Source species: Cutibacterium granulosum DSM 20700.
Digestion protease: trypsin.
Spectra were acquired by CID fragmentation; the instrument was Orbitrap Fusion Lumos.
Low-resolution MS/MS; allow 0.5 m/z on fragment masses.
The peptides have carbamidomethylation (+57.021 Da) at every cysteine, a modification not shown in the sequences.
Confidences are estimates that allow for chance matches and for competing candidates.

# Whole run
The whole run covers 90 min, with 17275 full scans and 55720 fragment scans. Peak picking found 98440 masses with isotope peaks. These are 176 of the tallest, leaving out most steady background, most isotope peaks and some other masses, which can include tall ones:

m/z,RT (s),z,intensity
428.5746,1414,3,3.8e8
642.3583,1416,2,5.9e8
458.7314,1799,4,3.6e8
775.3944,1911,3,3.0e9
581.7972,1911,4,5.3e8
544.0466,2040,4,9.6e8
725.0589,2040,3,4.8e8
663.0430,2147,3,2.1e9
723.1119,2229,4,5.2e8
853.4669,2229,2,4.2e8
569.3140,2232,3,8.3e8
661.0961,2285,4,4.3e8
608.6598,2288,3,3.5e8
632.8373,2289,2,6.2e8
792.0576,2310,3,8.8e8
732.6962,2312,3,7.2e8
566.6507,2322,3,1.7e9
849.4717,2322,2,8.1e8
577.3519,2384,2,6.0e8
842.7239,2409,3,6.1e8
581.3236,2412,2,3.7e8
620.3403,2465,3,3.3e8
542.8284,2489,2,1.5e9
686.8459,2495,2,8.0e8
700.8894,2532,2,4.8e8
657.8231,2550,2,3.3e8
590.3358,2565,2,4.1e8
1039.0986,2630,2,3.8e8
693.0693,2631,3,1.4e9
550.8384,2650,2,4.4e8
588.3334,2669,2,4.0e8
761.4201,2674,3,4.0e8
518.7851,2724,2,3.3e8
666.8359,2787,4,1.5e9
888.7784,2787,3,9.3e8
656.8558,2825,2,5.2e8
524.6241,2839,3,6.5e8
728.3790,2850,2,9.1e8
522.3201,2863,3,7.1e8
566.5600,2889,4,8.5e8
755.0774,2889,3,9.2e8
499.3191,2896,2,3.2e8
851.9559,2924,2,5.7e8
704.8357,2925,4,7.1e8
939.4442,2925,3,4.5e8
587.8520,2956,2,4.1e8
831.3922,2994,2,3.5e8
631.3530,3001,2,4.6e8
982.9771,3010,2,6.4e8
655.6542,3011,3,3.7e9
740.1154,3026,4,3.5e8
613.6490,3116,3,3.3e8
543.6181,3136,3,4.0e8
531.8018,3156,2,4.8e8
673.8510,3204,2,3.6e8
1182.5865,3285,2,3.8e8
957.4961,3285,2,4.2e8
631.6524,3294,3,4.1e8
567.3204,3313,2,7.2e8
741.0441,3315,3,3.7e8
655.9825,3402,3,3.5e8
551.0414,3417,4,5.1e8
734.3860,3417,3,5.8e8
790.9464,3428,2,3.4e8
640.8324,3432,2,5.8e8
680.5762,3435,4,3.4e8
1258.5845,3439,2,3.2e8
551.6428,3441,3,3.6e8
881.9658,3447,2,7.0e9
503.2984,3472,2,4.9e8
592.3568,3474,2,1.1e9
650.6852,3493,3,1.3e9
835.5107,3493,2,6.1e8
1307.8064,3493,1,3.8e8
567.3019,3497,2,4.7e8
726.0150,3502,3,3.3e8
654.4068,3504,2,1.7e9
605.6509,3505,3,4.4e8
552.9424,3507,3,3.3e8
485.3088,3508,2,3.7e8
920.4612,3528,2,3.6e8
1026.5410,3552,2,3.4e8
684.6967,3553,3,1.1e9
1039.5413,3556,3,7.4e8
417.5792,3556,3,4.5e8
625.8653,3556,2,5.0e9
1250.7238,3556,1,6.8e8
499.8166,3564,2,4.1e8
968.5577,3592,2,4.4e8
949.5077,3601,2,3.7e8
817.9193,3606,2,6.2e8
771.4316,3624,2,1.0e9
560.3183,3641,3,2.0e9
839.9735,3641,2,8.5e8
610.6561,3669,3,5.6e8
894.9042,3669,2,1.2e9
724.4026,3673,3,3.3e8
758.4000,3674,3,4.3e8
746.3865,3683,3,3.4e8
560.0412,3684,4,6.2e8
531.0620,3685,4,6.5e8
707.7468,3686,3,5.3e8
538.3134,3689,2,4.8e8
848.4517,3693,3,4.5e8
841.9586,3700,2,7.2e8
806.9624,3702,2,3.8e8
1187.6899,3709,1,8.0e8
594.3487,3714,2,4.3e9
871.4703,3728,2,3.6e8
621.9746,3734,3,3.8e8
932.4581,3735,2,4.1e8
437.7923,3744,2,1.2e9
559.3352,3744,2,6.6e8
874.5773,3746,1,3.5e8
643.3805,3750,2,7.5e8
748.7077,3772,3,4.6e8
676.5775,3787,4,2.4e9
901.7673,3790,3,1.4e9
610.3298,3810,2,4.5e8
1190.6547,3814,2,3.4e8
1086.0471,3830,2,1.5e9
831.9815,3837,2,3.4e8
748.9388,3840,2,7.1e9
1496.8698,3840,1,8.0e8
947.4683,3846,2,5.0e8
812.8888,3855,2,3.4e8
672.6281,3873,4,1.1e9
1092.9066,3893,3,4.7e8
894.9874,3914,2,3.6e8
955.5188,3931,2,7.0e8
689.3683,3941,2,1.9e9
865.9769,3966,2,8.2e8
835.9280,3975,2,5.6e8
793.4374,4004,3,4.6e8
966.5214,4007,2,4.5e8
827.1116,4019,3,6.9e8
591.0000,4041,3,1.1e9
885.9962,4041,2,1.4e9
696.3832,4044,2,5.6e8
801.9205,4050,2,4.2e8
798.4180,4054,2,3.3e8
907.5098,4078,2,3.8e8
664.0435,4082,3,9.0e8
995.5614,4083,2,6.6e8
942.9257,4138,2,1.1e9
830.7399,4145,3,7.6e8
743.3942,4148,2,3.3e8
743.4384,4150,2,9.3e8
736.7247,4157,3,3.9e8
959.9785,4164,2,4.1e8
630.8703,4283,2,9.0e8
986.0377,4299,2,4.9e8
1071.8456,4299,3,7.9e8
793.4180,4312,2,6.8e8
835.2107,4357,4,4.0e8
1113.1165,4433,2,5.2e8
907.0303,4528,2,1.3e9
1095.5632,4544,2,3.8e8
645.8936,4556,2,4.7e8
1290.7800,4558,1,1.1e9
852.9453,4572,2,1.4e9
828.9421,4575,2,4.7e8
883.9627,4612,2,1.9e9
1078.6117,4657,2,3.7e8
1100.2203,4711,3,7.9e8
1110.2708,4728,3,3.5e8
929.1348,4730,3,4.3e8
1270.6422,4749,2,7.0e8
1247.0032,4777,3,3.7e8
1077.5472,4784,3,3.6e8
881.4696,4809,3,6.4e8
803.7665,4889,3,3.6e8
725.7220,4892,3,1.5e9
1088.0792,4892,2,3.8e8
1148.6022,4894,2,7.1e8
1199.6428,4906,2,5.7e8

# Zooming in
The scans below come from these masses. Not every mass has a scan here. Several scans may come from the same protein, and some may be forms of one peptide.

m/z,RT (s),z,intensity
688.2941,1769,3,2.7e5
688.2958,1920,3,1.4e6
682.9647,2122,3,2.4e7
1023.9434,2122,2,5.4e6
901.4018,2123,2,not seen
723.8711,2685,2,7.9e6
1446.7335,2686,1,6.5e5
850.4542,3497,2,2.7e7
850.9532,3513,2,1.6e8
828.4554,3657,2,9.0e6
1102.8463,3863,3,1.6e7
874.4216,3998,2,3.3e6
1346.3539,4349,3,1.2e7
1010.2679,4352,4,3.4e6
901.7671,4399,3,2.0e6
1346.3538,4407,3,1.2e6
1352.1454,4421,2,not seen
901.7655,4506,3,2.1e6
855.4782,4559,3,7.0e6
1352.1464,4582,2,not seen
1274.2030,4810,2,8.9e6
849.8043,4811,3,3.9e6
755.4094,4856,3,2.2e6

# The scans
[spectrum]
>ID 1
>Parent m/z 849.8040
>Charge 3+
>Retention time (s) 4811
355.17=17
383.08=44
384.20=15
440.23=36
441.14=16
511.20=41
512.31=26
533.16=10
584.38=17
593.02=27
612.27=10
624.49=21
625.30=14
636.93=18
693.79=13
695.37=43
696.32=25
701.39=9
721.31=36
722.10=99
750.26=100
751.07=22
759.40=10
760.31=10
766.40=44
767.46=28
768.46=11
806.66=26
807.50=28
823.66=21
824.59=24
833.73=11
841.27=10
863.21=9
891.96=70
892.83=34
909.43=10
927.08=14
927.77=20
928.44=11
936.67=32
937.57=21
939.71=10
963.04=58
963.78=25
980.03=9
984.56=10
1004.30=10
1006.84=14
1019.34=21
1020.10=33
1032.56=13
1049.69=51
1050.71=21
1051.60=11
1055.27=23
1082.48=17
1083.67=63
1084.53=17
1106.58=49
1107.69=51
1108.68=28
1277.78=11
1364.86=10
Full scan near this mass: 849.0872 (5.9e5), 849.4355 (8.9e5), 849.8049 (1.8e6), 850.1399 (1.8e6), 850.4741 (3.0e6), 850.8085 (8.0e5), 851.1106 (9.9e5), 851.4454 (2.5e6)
Annotation:
- 593.02: y10++
- 721.31: y13++
- 750.26: y14++
- 806.66: y15++
- 863.21: y16++
- 891.96: y17++
- 927.08: y18++
- 1019.34: y20++
- 383.08: b4
- 440.23: b5
- 511.20: b6
- 695.37: b8
- 766.40: b9
- 1049.69: b12
- 1106.58: b13
- 1032.56: b12-NH3
- 355.17: a4
- 384.20: b4 M+1
- 767.46: b9 M+1
- 1050.71: b12 M+1
Top hit: [Gln->pyro-Glu]-QTAVGALAAGLLGGISEPSLYGIHLR
How sure: 90%
Runners-up: nothing close
Source protein: PTS mannose transporter subunit IIABC (L860_04005, A0A9X5R471)

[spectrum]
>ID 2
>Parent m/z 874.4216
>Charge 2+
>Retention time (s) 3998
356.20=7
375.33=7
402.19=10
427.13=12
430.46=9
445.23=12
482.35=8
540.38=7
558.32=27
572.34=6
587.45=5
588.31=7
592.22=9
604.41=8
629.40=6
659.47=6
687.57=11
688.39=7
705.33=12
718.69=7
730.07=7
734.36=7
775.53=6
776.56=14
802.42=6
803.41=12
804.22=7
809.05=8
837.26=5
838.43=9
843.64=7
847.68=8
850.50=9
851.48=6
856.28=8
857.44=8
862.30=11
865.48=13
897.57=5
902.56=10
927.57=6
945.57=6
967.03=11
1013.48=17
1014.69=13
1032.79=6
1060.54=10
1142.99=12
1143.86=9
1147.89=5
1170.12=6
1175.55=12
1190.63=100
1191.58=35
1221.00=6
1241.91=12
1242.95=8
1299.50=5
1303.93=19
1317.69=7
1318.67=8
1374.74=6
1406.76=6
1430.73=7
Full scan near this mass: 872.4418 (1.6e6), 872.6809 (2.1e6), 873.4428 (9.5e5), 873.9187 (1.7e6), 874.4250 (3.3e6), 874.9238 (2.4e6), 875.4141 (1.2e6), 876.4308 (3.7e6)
Annotation:
- 592.22: y6
- 705.33: y7
- 776.56: y8
- 1190.63: y12
- 1303.93: y13
- 1374.74: y14
- 445.23: b4
- 558.32: b5
- 356.20: b3-H2O
- 427.13: b4-H2O
- 540.38: b5-H2O
- 865.48: prec-H2O++
- 1191.58: y12 M+1
Top hit: EIMALPDMAALDSGASR
How sure: 90%
Runners-up: nothing close
Source protein: PTS mannose transporter subunit IIABC (L860_04005, A0A9X5R471)

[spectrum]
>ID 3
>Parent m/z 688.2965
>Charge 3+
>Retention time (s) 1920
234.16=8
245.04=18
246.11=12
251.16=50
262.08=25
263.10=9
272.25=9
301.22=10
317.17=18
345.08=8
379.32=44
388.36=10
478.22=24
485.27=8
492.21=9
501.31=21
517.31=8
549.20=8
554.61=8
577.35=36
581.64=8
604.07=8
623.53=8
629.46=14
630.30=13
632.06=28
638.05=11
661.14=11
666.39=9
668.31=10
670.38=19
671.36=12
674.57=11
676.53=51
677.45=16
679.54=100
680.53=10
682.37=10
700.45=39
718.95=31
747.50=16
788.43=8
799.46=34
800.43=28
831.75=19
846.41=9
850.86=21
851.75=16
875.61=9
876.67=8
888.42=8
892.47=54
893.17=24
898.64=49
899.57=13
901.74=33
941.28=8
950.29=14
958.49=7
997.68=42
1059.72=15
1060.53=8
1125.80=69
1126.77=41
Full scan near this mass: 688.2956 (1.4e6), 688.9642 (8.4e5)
Annotation:
- 272.25: y4++
- 668.31: y11++
- 718.95: y12++
- 850.86: y14++
- 901.74: y15++
- 958.49: y16++
- 262.08: b2
- 245.04: b2-NH3
- 345.08: b3-H2O
- 234.16: a2
- 682.37: prec-H2O+++
Top hit: M[Oxidation]NTTYTITGMTCEHCVK
How sure: 99%
Runners-up: nothing close
Source protein: HMA domain-containing protein (L860_08720, A0A9X5R0P8)

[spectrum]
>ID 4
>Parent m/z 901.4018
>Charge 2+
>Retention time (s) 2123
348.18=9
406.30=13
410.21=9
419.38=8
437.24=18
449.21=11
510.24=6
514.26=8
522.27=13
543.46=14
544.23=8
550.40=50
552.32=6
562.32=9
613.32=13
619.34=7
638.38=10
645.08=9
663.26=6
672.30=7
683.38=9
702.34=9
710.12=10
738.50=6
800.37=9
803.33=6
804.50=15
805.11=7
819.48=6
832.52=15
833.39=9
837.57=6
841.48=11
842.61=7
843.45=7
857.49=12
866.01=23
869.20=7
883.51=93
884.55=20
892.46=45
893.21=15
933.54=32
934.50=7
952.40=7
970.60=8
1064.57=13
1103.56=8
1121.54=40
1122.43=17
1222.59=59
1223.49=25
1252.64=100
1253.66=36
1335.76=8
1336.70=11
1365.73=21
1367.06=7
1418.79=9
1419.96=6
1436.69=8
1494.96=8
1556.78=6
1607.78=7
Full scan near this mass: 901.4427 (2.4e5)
Annotation:
- 406.30: y3
- 543.46: y4
- 672.30: y5
- 832.52: y6
- 933.54: y7
- 1064.57: y8
- 1121.54: y9
- 1222.59: y10
- 1335.76: y11
- 1436.69: y12
- 738.50: b7
- 970.60: b9
- 1556.78: b13
- 1103.56: y9-H2O
- 1418.79: y12-H2O
- 710.12: y12-H2O++
- 348.18: b3-H2O
- 449.21: b4-H2O
- 562.32: b5-H2O
- 841.48: a8
- 892.46: prec-H2O++
- 833.39: y6 M+1
- 934.50: y7 M+1
- 1122.43: y9 M+1
- 1223.49: y10 M+1
- 1419.96: y12-H2O M+1
Top hit: TTYTITGMTCEHCVK
How sure: 99%
Runners-up: nothing close
Source protein: HMA domain-containing protein (L860_08720, A0A9X5R0P8)

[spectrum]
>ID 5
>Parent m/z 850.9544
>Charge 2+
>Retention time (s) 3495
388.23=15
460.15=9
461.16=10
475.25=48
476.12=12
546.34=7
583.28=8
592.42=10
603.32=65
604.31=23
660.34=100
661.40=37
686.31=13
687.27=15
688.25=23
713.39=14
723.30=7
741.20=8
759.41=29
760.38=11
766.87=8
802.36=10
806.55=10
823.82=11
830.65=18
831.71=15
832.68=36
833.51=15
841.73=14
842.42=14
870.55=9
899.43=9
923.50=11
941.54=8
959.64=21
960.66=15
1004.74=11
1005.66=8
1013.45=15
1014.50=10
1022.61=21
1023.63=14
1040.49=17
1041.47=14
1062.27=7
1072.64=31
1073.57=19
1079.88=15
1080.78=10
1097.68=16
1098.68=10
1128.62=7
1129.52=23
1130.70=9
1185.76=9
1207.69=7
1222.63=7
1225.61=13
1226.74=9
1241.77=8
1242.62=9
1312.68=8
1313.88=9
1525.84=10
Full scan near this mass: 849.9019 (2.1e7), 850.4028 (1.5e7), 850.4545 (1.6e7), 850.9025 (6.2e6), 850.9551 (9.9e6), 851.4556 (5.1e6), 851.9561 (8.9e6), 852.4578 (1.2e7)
Annotation:
- 388.23: y3
- 475.25: y4
- 546.34: y5
- 603.32: y6
- 660.34: y7
- 759.41: y8
- 959.64: y10
- 1072.64: y11
- 1185.76: y12
- 1525.84: y16
- 870.55: b9
- 941.54: b10
- 1040.49: b11
- 1097.68: b12
- 1225.61: b14
- 1312.68: b15
- 723.30: b8-H2O
- 923.50: b10-H2O
- 1022.61: b11-H2O
- 1207.69: b14-H2O
- 713.39: a8
- 841.73: prec-H2O++
- 476.12: y4 M+1
- 604.31: y6 M+1
- 661.40: y7 M+1
- 760.38: y8 M+1
- 960.66: y10 M+1
- 1023.63: b11-H2O M+1
- 1041.47: b11 M+1
- 1073.57: y11 M+1
- 1098.68: b12 M+1
- 1226.74: b14 M+1
Top hit: SSTPAAIIEAVGGASNVR with an M+1 precursor
How sure: 99%
Runners-up: nothing close
Source protein: PTS mannose transporter subunit IIABC (L860_04005, A0A9X5R471)

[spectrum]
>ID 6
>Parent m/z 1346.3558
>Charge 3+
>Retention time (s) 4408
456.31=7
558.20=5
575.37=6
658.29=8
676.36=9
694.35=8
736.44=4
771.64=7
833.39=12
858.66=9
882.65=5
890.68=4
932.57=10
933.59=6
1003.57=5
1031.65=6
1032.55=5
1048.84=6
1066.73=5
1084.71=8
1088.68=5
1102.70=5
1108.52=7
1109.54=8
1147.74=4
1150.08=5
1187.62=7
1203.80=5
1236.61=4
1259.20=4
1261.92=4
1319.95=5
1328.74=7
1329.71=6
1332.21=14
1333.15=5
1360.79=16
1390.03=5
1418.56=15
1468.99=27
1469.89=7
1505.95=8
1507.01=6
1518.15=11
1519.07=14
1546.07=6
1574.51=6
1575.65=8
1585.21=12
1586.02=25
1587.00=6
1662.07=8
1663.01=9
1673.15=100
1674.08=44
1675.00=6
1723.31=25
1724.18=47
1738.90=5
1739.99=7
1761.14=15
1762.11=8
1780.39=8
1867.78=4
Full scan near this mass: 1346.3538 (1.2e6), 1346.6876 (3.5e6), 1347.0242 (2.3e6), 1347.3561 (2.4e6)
Annotation:
- 771.64: y7
- 858.66: y8
- 1088.68: y10
- 1390.03: y13
- 1518.15: y29++
- 1574.51: y30++
- 694.35: b7
- 890.68: b9
- 1003.57: b10
- 1102.70: b11
- 1203.80: b12
- 833.39: y24-H2O+++
- 1109.54: y32-H2O+++
- 676.36: b7-H2O
- 1084.71: b11-H2O
- 1505.95: b15-NH3
- 1723.31: y33++ or b34-H2O++
- 1507.01: b15-NH3 M+1
Top hit: AGYSTITPVLVTN[Deamidated]GFAFTTVEGHPADTVTTESPVISVTR
How sure: 30%
Runners-up: nothing close
Source protein: PTS mannose transporter subunit IIABC (L860_04005, A0A9X5R471), if the peptide is right

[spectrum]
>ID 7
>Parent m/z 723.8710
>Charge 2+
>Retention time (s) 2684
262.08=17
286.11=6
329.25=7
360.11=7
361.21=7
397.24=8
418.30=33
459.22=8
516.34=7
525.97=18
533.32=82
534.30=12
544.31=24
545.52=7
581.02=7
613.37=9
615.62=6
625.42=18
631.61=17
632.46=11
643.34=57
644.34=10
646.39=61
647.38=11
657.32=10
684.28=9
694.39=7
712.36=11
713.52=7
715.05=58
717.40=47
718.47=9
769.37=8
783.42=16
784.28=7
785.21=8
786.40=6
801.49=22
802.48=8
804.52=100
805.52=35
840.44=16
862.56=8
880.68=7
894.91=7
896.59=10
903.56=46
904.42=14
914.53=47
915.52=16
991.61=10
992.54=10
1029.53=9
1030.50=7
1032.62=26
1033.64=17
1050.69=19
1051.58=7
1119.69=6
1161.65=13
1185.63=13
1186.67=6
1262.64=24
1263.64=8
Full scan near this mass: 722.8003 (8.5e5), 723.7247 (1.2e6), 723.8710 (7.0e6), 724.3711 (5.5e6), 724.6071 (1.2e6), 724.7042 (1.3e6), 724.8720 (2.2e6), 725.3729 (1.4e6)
Annotation:
- 262.08: y2
- 361.21: y3
- 418.30: y4
- 533.32: y5
- 646.39: y6
- 717.40: y7
- 804.52: y8
- 903.56: y9
- 1032.62: y10
- 1161.65: y11
- 1262.64: y12
- 286.11: b3
- 544.31: b5
- 643.34: b6
- 801.49: b8
- 914.53: b9
- 1029.53: b10
- 1185.63: b12
- 397.24: b4-H2O
- 625.42: b6-H2O
- 712.36: b7-H2O
- 783.42: b8-H2O
- 896.59: b9-H2O
- 715.05: prec-H2O++
- 534.30: y5 M+1
- 644.34: b6 M+1
- 647.38: y6 M+1
- 713.52: b7-H2O M+1
- 718.47: y7 M+1
- 784.28: b8-H2O M+1
- 802.48: b8 M+1
- 805.52: y8 M+1
- 904.42: y9 M+1
- 915.52: b9 M+1
- 1030.50: b10 M+1
- 1033.64: y10 M+1
- 1186.67: b12 M+1
- 1263.64: y12 M+1
Top hit: AITEEVSAIDGVDK
How sure: 99%
Runners-up: nothing close
Source protein: HMA domain-containing protein (L860_08720, A0A9X5R0P8)

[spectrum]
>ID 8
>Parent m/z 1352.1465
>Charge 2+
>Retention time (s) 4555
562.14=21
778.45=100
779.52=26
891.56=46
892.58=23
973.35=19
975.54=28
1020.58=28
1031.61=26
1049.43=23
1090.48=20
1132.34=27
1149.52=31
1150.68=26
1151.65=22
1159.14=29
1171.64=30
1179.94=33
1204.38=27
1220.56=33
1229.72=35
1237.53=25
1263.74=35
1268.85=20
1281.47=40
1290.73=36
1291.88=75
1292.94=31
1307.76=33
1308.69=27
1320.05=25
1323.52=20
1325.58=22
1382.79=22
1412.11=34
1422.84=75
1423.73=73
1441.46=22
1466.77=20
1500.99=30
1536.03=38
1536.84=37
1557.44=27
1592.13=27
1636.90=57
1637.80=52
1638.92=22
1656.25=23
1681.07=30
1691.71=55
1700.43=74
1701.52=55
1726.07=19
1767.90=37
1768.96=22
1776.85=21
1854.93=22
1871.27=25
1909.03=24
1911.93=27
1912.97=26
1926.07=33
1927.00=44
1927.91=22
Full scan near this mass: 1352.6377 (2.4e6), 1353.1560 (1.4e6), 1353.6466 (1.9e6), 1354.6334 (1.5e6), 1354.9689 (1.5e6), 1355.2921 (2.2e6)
Annotation:
- 778.45: y7
- 891.56: y8
- 1020.58: y9
- 1149.52: y10
- 1220.56: y11
- 1307.76: y12
- 1422.84: y13
- 1536.03: y14
- 1636.90: y15
- 1767.90: y16
- 1854.93: y17
- 1911.93: y18
- 1171.64: y22++
- 1926.07: b18
- 1049.43: b10-H2O
- 1263.74: b12-H2O
- 779.52: y7 M+1
- 892.58: y8 M+1
- 1308.69: y12 M+1
- 1423.73: y13 M+1
- 1536.84: y14 M+1
- 1637.80: y15 M+1
- 1768.96: y16 M+1
- 1912.97: y18 M+1
- 1927.00: b18 M+1
Top hit: VYVSLETGSMTIDSAEEISMDAINK
How sure: 99%
Runners-up: nothing close
Source protein: HMA domain-containing protein (L860_08720, A0A9X5R0P8)

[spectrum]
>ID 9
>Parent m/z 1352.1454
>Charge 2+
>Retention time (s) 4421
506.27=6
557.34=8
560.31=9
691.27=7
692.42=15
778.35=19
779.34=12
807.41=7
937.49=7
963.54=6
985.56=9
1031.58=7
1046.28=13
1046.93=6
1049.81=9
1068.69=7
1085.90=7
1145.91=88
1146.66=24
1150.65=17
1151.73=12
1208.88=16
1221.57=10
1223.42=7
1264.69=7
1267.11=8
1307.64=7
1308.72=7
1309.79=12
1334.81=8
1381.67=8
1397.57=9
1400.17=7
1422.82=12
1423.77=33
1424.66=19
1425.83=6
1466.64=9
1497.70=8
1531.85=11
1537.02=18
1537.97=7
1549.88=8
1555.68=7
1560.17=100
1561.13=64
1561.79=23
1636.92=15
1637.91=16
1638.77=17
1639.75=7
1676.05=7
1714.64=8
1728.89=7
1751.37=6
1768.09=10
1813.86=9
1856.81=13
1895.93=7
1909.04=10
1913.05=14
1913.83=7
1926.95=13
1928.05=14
The same precursor as scan 8, but 2 min earlier. The peaks in common include scan 8's y7, y12, y13, y15 and y16.
Annotation:
- 560.31: y5
- 778.35: y7
- 1307.64: y12
- 1422.82: y13
- 1636.92: y15
- 1768.09: y16
- 1221.57: y23++
- 1150.65: b11-H2O
- 1264.69: b12-NH3
- 1537.02: b15-H2O
- 779.34: y7 M+1
- 1151.73: b11-H2O M+1
- 1308.72: y12 M+1
- 1537.97: b15-H2O M+1
- 1637.91: y15 M+1
Top hit: VYVSLETGSMTIDSAEEISMDAINK
How sure: 90%
Runners-up: nothing close
Source protein: HMA domain-containing protein (L860_08720, A0A9X5R0P8)

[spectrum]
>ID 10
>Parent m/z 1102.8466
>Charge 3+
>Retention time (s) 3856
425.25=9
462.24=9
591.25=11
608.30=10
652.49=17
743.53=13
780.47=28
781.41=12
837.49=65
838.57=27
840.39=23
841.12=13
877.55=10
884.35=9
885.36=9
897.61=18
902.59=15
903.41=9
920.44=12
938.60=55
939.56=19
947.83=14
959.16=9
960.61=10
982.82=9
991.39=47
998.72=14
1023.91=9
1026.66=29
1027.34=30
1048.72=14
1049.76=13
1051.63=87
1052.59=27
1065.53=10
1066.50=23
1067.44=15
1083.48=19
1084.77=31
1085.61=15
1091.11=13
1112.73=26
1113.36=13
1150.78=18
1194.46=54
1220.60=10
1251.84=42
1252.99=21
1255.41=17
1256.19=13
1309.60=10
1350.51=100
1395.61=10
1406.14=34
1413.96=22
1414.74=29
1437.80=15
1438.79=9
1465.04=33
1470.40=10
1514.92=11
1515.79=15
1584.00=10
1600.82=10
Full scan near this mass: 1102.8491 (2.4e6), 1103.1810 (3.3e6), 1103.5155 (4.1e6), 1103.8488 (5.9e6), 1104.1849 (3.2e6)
Annotation:
- 591.25: y10++
- 1026.66: y19++
- 1255.41: b11
- 947.83: b18++
- 1395.61: y12-NH3
- 840.39: y15++ or y23+++
Top hit: KAVQNSCGCYSVSSVLPGCAERWNSGASFK
How sure: 50%
Runners-up: nothing close

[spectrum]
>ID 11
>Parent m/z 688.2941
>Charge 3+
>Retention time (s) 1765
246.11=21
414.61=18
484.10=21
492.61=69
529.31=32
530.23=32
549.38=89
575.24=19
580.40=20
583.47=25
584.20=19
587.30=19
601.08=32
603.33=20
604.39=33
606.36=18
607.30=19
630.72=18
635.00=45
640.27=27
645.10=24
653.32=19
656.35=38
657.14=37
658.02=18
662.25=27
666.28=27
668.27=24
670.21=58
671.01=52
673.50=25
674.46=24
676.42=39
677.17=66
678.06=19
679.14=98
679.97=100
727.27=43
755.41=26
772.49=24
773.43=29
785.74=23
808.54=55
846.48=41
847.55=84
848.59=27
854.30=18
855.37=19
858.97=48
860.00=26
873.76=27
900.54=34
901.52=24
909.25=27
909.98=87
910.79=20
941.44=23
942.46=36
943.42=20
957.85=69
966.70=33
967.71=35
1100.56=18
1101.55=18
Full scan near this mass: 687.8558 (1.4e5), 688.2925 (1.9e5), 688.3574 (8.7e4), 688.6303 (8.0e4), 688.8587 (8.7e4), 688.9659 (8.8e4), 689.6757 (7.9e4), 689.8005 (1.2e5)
Annotation:
- 676.42: y11++
- 727.27: y12++
- 808.54: y13++
- 858.97: y14++
- 966.70: y16++
- 492.61: b9++
- 246.11: y2 or b2
- 909.25: b15++ or y15++
Top hit: MNTTYTITGM[Oxidation]TCEHCVK
How sure: 90%
Runners-up: nothing close
Source protein: HMA domain-containing protein (L860_08720, A0A9X5R0P8)

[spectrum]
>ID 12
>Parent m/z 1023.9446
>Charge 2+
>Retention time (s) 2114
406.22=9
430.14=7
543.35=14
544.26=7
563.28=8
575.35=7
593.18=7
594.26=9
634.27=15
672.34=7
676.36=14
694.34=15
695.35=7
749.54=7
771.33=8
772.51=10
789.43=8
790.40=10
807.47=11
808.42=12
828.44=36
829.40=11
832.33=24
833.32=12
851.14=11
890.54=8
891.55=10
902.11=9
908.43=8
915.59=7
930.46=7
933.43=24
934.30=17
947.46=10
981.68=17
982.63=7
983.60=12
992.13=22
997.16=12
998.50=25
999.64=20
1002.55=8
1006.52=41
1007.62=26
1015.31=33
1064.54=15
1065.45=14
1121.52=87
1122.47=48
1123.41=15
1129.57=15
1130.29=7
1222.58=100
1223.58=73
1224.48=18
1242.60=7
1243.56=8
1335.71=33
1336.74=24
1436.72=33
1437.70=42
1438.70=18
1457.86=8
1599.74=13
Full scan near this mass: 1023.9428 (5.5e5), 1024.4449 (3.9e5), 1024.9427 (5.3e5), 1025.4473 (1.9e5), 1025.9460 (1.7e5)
Relative to scan 4, this peptide measures about 245.09 Da heavier. Recurring here: that scan's y5, y6, y7, y8, y9, y10, y11 and y12. Moved by the same mass: scan 4's b7 to 983.60 (b9 here).
Annotation:
- 406.22: y3
- 543.35: y4
- 672.34: y5
- 832.33: y6
- 933.43: y7
- 1064.54: y8
- 1121.52: y9
- 1222.58: y10
- 1335.71: y11
- 1436.72: y12
- 1599.74: y13
- 851.14: y14++
- 983.60: b9
- 915.59: y7-H2O
- 430.14: b4-H2O
- 593.18: b5-H2O
- 594.26: b5-NH3
- 694.34: b6-H2O
- 807.47: b7-H2O
- 808.42: b7-NH3
- 908.43: b8-H2O
- 1015.31: prec-H2O++
- 833.32: y6 M+1
- 934.30: y7 M+1
- 1122.47: y9 M+1
- 1223.58: y10 M+1
- 1336.74: y11 M+1
Top hit: MNTTYTITGMTCEHCVK
How sure: 99%
Runners-up: nothing close
Source protein: HMA domain-containing protein (L860_08720, A0A9X5R0P8)

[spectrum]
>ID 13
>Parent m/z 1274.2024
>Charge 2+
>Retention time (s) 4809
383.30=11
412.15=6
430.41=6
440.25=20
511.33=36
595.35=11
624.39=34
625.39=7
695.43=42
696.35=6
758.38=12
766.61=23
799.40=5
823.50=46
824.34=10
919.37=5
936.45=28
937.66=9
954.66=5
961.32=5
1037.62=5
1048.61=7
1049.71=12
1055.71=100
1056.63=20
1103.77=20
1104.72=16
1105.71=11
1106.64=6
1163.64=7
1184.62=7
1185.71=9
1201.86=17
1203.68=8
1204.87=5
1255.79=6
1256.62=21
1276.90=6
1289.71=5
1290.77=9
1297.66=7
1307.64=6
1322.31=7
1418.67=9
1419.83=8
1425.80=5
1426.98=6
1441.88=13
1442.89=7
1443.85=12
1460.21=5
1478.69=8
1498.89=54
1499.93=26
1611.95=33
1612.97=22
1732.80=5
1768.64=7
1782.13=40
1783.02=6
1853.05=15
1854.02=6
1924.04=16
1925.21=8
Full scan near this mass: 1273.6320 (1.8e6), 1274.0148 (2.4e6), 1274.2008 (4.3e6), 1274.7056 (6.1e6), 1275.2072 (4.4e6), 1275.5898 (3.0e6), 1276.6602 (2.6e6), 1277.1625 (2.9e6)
Same neutral mass as scan 1, at another charge and at about the same time. Recurring here: that scan's b4, b5, b6, b8, b9, b12 and b13.
Annotation:
- 595.35: y5
- 758.38: y6
- 1055.71: y9
- 1184.62: y10
- 1441.88: y13
- 1498.89: y14
- 1611.95: y15
- 1782.13: y17
- 1853.05: y18
- 1924.04: y19
- 383.30: b4
- 440.25: b5
- 511.33: b6
- 624.39: b7
- 695.43: b8
- 766.61: b9
- 823.50: b10
- 936.45: b11
- 1049.71: b12
- 1106.64: b13
- 1163.64: b14
- 1276.90: b15
- 1037.62: y9-H2O
- 412.15: a5
- 625.39: b7 M+1
- 696.35: b8 M+1
- 824.34: b10 M+1
- 1056.63: y9 M+1
- 1442.89: y13 M+1
- 1499.93: y14 M+1
- 1612.97: y15 M+1
- 1783.02: y17 M+1
- 1854.02: y18 M+1
- 1925.21: y19 M+1
Top hit: [Gln->pyro-Glu]-QTAVGALAAGLLGGISEPSLYGIHLR
How sure: 99%
Runners-up: nothing close
Source protein: PTS mannose transporter subunit IIABC (L860_04005, A0A9X5R471)

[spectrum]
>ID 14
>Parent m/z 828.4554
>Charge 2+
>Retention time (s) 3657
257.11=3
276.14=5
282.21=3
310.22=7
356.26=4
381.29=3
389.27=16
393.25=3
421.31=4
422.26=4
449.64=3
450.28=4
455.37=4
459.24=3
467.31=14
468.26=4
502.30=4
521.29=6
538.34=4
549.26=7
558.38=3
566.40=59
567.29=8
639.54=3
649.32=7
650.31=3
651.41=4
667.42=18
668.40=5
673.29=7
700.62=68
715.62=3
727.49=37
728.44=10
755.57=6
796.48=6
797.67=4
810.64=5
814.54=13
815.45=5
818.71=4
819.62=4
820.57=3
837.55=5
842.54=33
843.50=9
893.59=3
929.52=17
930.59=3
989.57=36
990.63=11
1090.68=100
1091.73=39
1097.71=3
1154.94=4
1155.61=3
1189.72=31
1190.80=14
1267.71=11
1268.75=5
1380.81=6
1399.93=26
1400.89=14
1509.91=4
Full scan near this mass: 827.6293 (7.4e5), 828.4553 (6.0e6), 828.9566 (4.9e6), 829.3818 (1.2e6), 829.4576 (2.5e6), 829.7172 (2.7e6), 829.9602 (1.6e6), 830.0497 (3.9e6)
Annotation:
- 276.14: y2
- 389.27: y3
- 502.30: y4
- 727.49: y6
- 842.54: y7
- 989.57: y8
- 1090.68: y9
- 1189.72: y10
- 1399.93: y12
- 700.62: y12++
- 257.11: b3
- 467.31: b5
- 566.40: b6
- 667.42: b7
- 814.54: b8
- 929.52: b9
- 1267.71: b12
- 1380.81: b13
- 450.28: b5-NH3
- 549.26: b6-NH3
- 796.48: b8-H2O
- 538.34: a6
- 819.62: prec-H2O++
- 468.26: b5 M+1
- 567.29: b6 M+1
- 668.40: b7 M+1
- 728.44: y6 M+1
- 797.67: b8-H2O M+1
- 815.45: b8 M+1
- 843.50: y7 M+1
- 930.59: b9 M+1
- 990.63: y8 M+1
- 1091.73: y9 M+1
- 1190.80: y10 M+1
- 1268.75: b12 M+1
- 1400.89: y12 M+1
Top hit: AGQPLVTFDPQIIEK
How sure: 99%
Runners-up: nothing close
Source protein: PTS mannose transporter subunit IIABC (L860_04005, A0A9X5R471)

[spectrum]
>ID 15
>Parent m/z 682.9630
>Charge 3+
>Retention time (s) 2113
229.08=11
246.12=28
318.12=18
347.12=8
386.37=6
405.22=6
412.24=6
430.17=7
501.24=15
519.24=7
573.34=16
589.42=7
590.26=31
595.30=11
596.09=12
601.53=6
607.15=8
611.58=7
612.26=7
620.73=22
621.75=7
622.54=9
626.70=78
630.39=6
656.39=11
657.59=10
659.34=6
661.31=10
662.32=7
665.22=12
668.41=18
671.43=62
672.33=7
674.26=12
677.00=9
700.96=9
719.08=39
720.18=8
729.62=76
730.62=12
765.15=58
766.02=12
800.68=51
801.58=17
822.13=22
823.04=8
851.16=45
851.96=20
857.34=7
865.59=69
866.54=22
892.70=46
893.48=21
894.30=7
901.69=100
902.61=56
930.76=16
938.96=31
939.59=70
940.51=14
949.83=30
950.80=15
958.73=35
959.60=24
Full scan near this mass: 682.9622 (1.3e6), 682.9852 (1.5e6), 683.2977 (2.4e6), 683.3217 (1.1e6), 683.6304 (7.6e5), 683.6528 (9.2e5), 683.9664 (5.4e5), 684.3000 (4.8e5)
Relative to scan 11, the neutral mass is about 15.99 Da lighter. Moved by the same mass, divided by the ion's charge: that scan's y11++ to 668.41, y12++ to 719.08, y13++ to 800.68, y14++ to 851.16, y16++ to 958.73.
Annotation:
- 668.41: y11++
- 719.08: y12++
- 800.68: y13++
- 851.16: y14++
- 958.73: y16++
- 347.12: b3
- 659.34: y11-H2O++
- 430.17: b4-H2O
- 229.08: b2-NH3 or y2-NH3
- 246.12: y2 or b2
- 901.69: y15++ or b15++
- 677.00: prec-H2O+++
Top hit: MNTTYTITGMTCEHCVK
How sure: 99%
Runners-up: nothing close
Source protein: HMA domain-containing protein (L860_08720, A0A9X5R0P8)

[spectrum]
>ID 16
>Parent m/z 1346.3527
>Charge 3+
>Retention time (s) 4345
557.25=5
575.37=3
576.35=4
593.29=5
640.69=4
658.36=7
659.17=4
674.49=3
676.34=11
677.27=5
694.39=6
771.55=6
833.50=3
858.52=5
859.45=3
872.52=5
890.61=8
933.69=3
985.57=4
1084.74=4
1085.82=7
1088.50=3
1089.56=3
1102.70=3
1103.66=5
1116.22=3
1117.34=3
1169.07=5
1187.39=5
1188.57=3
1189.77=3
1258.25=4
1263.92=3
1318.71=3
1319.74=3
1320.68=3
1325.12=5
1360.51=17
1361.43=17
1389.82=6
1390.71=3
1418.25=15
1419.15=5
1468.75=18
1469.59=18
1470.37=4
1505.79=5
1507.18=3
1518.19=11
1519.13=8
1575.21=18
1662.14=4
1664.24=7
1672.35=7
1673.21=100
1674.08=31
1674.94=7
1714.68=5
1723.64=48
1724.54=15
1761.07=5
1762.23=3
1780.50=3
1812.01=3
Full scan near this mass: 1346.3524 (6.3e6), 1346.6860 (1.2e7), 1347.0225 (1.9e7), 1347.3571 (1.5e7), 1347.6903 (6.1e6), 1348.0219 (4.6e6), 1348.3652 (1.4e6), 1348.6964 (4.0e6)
Annotation:
- 674.49: y6
- 771.55: y7
- 858.52: y8
- 1189.77: y11
- 1389.82: y13
- 1360.51: y26++
- 1518.19: y29++
- 1672.35: y32++
- 593.29: b6
- 694.39: b7
- 890.61: b9
- 1102.70: b11
- 1318.71: b13
- 676.34: b7-H2O
- 872.52: b9-H2O
- 985.57: b10-H2O
- 1084.74: b11-H2O
- 1505.79: b15-NH3
- 677.27: b7-H2O M+1
- 859.45: y8 M+1
- 1319.74: b13 M+1
- 1390.71: y13 M+1
Top hit: AGYSTITPVLVTN[Deamidated]GFAFTTVEGHPADTVTTESPVISVTR
How sure: 75%
Runners-up: nothing close
Source protein: PTS mannose transporter subunit IIABC (L860_04005, A0A9X5R471), if the peptide is right

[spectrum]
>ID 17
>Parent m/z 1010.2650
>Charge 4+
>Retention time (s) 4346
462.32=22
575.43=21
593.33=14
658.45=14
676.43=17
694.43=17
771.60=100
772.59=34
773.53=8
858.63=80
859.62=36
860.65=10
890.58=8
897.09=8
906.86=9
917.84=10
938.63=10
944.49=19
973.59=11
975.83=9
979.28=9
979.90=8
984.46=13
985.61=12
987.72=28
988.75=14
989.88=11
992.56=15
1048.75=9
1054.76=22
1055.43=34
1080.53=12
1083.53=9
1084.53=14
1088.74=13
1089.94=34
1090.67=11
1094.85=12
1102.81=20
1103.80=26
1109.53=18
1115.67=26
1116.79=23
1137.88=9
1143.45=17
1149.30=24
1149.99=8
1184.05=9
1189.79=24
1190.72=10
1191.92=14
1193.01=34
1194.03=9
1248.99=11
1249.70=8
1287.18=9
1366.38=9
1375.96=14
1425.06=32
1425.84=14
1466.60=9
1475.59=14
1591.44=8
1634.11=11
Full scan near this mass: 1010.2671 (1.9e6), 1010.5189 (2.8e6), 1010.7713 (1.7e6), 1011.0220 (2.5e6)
Annotation:
- 575.43: y5
- 771.60: y7
- 858.63: y8
- 987.72: y9
- 1088.74: y10
- 1189.79: y11
- 1115.67: y32+++
- 593.33: b6
- 694.43: b7
- 890.58: b9
- 1102.81: b11
- 1425.06: b28++
- 1475.59: b29++
- 1634.11: b32++
- 676.43: b7-H2O
- 1366.38: b27-H2O++
- 462.32: y4 or b5-H2O
- 1149.30: y22++ or y33+++
- 772.59: y7 M+1
- 859.62: y8 M+1
- 988.75: y9 M+1
- 1190.72: y11 M+1
Top hit: AGYSTITPVLVTN[Deamidated]GFAFTTVEGHPADTVTTESPVISVTR with an M+1 precursor
How sure: 90%
Runners-up: nothing close
Source protein: PTS mannose transporter subunit IIABC (L860_04005, A0A9X5R471)

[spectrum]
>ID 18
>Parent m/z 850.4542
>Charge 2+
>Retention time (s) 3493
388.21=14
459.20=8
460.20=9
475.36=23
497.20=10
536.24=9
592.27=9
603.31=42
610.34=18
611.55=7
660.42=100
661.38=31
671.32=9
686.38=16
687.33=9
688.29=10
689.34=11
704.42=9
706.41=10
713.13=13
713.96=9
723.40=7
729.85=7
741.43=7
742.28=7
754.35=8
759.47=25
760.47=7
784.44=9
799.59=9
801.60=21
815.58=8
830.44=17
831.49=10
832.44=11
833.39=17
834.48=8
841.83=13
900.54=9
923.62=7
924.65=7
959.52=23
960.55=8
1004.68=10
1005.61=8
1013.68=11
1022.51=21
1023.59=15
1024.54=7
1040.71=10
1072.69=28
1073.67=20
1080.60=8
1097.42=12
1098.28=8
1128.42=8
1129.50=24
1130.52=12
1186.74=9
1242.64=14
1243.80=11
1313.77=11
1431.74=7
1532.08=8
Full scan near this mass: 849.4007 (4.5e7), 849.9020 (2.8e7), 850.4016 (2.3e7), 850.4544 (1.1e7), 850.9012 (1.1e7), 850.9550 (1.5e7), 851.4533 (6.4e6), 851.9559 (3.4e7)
Annotation:
- 388.21: y3
- 475.36: y4
- 603.31: y6
- 660.42: y7
- 759.47: y8
- 830.44: y9
- 959.52: y10
- 1072.69: y11
- 713.13: y15++
- 1040.71: b11
- 742.28: y8-NH3
- 754.35: y16-H2O++
- 497.20: b6-H2O
- 610.34: b7-H2O
- 723.40: b8-H2O
- 923.62: b10-H2O
- 1022.51: b11-H2O
- 661.38: y7 M+1
- 760.47: y8 M+1
- 831.49: y9 M+1
- 960.55: y10 M+1
- 1023.59: b11-H2O M+1
- 1073.67: y11 M+1
Top hit: SSTPAAIIEAVGGASNVR
How sure: 99%
Runners-up: nothing close
Source protein: PTS mannose transporter subunit IIABC (L860_04005, A0A9X5R471)

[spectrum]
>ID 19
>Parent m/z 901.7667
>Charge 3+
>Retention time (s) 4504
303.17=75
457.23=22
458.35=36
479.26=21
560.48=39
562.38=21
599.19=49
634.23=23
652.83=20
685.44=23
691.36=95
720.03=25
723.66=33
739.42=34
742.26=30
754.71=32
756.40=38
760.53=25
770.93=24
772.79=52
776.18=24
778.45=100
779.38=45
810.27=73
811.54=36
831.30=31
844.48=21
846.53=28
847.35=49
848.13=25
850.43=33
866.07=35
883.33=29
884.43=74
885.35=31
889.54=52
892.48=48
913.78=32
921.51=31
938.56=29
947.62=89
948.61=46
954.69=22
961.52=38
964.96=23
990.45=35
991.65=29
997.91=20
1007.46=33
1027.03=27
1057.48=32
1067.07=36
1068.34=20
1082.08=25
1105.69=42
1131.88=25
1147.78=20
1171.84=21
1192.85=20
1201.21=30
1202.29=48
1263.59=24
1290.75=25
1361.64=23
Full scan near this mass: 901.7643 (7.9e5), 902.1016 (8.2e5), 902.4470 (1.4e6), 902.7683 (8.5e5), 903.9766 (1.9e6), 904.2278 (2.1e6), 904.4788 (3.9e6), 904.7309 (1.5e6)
Annotation:
- 560.48: y5
- 778.45: y7
- 884.43: y16++
- 1171.84: y22++
- 562.38: b5
- 742.26: b14++
- 1263.59: b12-H2O
- 954.69: b18-H2O++
- 691.36: y6 or b6
- 997.91: b19-H2O++ or y19-H2O++
- 779.38: y7 M+1
Top hit: VYVSLETGSMTIDSAEEISMDAINK
How sure: 90%
Runners-up: VLNDEFGIEHGIMTTVHAYTGDQR - 5%
More than one peptide fits the precursor and some of the fragments.
Source protein: HMA domain-containing protein (L860_08720, A0A9X5R0P8)

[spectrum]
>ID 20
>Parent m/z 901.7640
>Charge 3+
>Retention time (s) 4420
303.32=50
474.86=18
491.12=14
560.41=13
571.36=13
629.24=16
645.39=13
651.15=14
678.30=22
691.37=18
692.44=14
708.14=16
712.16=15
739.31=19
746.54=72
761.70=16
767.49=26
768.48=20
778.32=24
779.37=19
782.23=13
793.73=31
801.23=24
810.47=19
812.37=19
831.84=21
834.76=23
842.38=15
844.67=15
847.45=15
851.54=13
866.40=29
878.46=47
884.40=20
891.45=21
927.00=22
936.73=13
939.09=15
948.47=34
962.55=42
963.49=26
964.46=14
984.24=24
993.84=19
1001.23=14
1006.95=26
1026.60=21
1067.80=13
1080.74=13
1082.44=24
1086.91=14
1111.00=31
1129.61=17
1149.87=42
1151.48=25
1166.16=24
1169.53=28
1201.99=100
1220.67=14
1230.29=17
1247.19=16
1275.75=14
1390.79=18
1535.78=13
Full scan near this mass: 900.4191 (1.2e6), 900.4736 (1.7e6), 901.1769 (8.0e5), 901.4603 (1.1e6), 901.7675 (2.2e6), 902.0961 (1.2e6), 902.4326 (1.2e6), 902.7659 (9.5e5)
Same precursor as scan 19. Recurring here: scan 19's y5, y7 and y16++.
Annotation:
- 560.41: y5
- 778.32: y7
- 891.45: y8
- 1149.87: y10
- 1220.67: y11
- 712.16: y13++
- 1535.78: y14
- 884.40: y16++
- 842.38: b16++
- 691.37: y6 or b6
- 1006.95: y19++ or b19++
Top hit: VYVSLETGSMTIDSAEEISMDAINK
How sure: 90%
Runners-up: nothing close
Source protein: HMA domain-containing protein (L860_08720, A0A9X5R0P8)

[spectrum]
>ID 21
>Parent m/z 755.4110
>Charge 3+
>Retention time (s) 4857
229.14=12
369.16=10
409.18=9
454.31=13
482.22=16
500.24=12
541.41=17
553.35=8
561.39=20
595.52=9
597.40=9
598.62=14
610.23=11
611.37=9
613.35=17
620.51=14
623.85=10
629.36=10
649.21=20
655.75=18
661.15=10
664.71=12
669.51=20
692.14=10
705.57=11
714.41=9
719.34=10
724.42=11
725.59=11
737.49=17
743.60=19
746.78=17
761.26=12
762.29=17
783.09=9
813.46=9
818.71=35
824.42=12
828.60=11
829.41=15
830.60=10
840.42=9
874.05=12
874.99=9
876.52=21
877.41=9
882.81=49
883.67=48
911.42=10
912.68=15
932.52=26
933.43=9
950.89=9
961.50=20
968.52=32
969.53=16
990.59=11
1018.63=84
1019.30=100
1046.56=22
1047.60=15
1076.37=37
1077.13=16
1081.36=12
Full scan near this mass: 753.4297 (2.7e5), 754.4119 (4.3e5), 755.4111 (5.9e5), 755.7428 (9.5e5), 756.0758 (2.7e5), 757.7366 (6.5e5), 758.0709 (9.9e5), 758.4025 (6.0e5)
Annotation:
- 561.39: y5
- 761.26: y7
- 876.52: y8
- 1046.56: y10
- 649.21: y12++
- 705.57: y13++
- 762.29: y14++
- 818.71: y15++
- 882.81: y16++
- 932.52: y17++
- 1018.63: y19++
- 1076.37: y20++
- 229.14: b2
- 500.24: b5
- 629.36: b6
- 968.52: b9
- 553.35: b10++
- 610.23: b11++
- 482.22: b5-H2O
- 724.42: b7-H2O
- 877.41: y8 M+1
- 969.53: b9 M+1
- 1047.60: y10 M+1
Top hit: LDN[Deamidated]GVELLIHIGIDTVELDGK
How sure: 90%
Runners-up: nothing close
Source protein: PTS mannose transporter subunit IIABC (L860_04005, A0A9X5R471)

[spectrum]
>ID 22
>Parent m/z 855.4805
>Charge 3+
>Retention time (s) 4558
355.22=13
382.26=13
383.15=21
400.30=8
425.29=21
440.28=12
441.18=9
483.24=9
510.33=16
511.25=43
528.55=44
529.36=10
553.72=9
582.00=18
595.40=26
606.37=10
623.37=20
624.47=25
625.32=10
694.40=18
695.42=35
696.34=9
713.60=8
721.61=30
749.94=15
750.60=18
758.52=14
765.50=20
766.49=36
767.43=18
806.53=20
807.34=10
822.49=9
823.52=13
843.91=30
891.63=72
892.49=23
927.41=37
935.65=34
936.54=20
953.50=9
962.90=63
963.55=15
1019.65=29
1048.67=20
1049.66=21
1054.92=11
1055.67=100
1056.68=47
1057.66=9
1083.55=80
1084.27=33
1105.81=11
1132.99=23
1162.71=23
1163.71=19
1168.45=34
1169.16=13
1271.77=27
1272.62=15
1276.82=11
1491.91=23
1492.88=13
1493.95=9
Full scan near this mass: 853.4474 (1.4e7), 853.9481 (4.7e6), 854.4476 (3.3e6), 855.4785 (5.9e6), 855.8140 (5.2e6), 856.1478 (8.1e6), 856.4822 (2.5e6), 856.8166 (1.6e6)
Relative to scan 13, this peptide measures about 17.03 Da heavier. The peaks in common include that scan's y5, y6 and y9. Shifted by that mass: scan 13's b4 to 400.30, b11 to 953.50.
Annotation:
- 425.29: y3
- 595.40: y5
- 758.52: y6
- 1055.67: y9
- 528.55: y9++
- 1271.77: y11
- 721.61: y13++
- 749.94: y14++
- 806.53: y15++
- 891.63: y17++
- 927.41: y18++
- 962.90: y19++
- 1054.92: y21++
- 1083.55: y22++
- 1132.99: y23++
- 1168.45: y24++
- 400.30: b4
- 953.50: b11
- 382.26: b4-H2O
- 440.28: b5-NH3
- 510.33: b6-H2O
- 623.37: b7-H2O
- 624.47: b7-NH3
- 694.40: b8-H2O
- 695.42: b8-NH3
- 765.50: b9-H2O
- 766.49: b9-NH3
- 822.49: b10-H2O
- 823.52: b10-NH3
- 935.65: b11-H2O
- 1048.67: b12-H2O
- 1049.66: b12-NH3
- 1162.71: b14-H2O
- 582.00: b14-H2O++
- 1276.82: b15-NH3
- 1491.91: b17-H2O
- 625.32: b7-NH3 M+1
- 696.34: b8-NH3 M+1
- 767.43: b9-NH3 M+1
- 1056.68: y9 M+1
- 1163.71: b14-H2O M+1
- 1272.62: y11 M+1
- 1492.88: b17-H2O M+1
Top hit: QTAVGALAAGLLGGISEPSLYGIHLR
How sure: 99%
Runners-up: nothing close
Source protein: PTS mannose transporter subunit IIABC (L860_04005, A0A9X5R471)

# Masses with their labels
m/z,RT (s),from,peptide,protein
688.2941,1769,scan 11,MNTTYTITGM[Oxidation]TCEHCVK,HMA domain-containing protein (A0A9X5R0P8)
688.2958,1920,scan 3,M[Oxidation]NTTYTITGMTCEHCVK,HMA domain-containing protein (A0A9X5R0P8)
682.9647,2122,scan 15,MNTTYTITGMTCEHCVK,HMA domain-containing protein (A0A9X5R0P8)
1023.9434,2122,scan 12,MNTTYTITGMTCEHCVK,HMA domain-containing protein (A0A9X5R0P8)
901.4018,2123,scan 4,TTYTITGMTCEHCVK,HMA domain-containing protein (A0A9X5R0P8)
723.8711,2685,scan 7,AITEEVSAIDGVDK,HMA domain-containing protein (A0A9X5R0P8)
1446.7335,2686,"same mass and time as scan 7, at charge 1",AITEEVSAIDGVDK,HMA domain-containing protein (A0A9X5R0P8)
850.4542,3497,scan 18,SSTPAAIIEAVGGASNVR,PTS mannose transporter subunit IIABC (A0A9X5R471)
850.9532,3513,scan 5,SSTPAAIIEAVGGASNVR with an M+1 precursor,PTS mannose transporter subunit IIABC (A0A9X5R471)
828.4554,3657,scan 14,AGQPLVTFDPQIIEK,PTS mannose transporter subunit IIABC (A0A9X5R471)
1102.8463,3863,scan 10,KAVQNSCGCYSVSSVLPGCAERWNSGASFK (uncertain),-
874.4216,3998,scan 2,EIMALPDMAALDSGASR,PTS mannose transporter subunit IIABC (A0A9X5R471)
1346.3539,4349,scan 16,AGYSTITPVLVTN[Deamidated]GFAFTTVEGHPADTVTTESPVISVTR (uncertain),"PTS mannose transporter subunit IIABC (A0A9X5R471), if the peptide is right"
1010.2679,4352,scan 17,AGYSTITPVLVTN[Deamidated]GFAFTTVEGHPADTVTTESPVISVTR with an M+1 precursor,PTS mannose transporter subunit IIABC (A0A9X5R471)
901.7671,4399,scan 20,VYVSLETGSMTIDSAEEISMDAINK,HMA domain-containing protein (A0A9X5R0P8)
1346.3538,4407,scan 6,AGYSTITPVLVTN[Deamidated]GFAFTTVEGHPADTVTTESPVISVTR (only a guess),"PTS mannose transporter subunit IIABC (A0A9X5R471), if the peptide is right"
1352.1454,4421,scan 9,VYVSLETGSMTIDSAEEISMDAINK,HMA domain-containing protein (A0A9X5R0P8)
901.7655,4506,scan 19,VYVSLETGSMTIDSAEEISMDAINK,HMA domain-containing protein (A0A9X5R0P8)
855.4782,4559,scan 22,QTAVGALAAGLLGGISEPSLYGIHLR,PTS mannose transporter subunit IIABC (A0A9X5R471)
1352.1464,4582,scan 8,VYVSLETGSMTIDSAEEISMDAINK,HMA domain-containing protein (A0A9X5R0P8)
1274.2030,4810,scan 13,[Gln->pyro-Glu]-QTAVGALAAGLLGGISEPSLYGIHLR,PTS mannose transporter subunit IIABC (A0A9X5R471)
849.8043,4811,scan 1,[Gln->pyro-Glu]-QTAVGALAAGLLGGISEPSLYGIHLR,PTS mannose transporter subunit IIABC (A0A9X5R471)
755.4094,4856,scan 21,LDN[Deamidated]GVELLIHIGIDTVELDGK,PTS mannose transporter subunit IIABC (A0A9X5R471)

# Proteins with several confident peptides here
- Scans 1, 2, 5, 13, 14, 17, 18, 21 and 22: 6 peptides of PTS mannose transporter subunit IIABC (L860_04005, A0A9X5R471). These scans cover residues 2-19, 74-90, 383-408, 614-634 and 648-701 of its 701 residues. Scans 6 and 16 may belong here too.
- Scans 3, 4, 7, 8, 9, 11, 12, 15, 19 and 20: 4 peptides of HMA domain-containing protein (L860_08720, A0A9X5R0P8). These scans cover residues 1-56 of its 165 residues.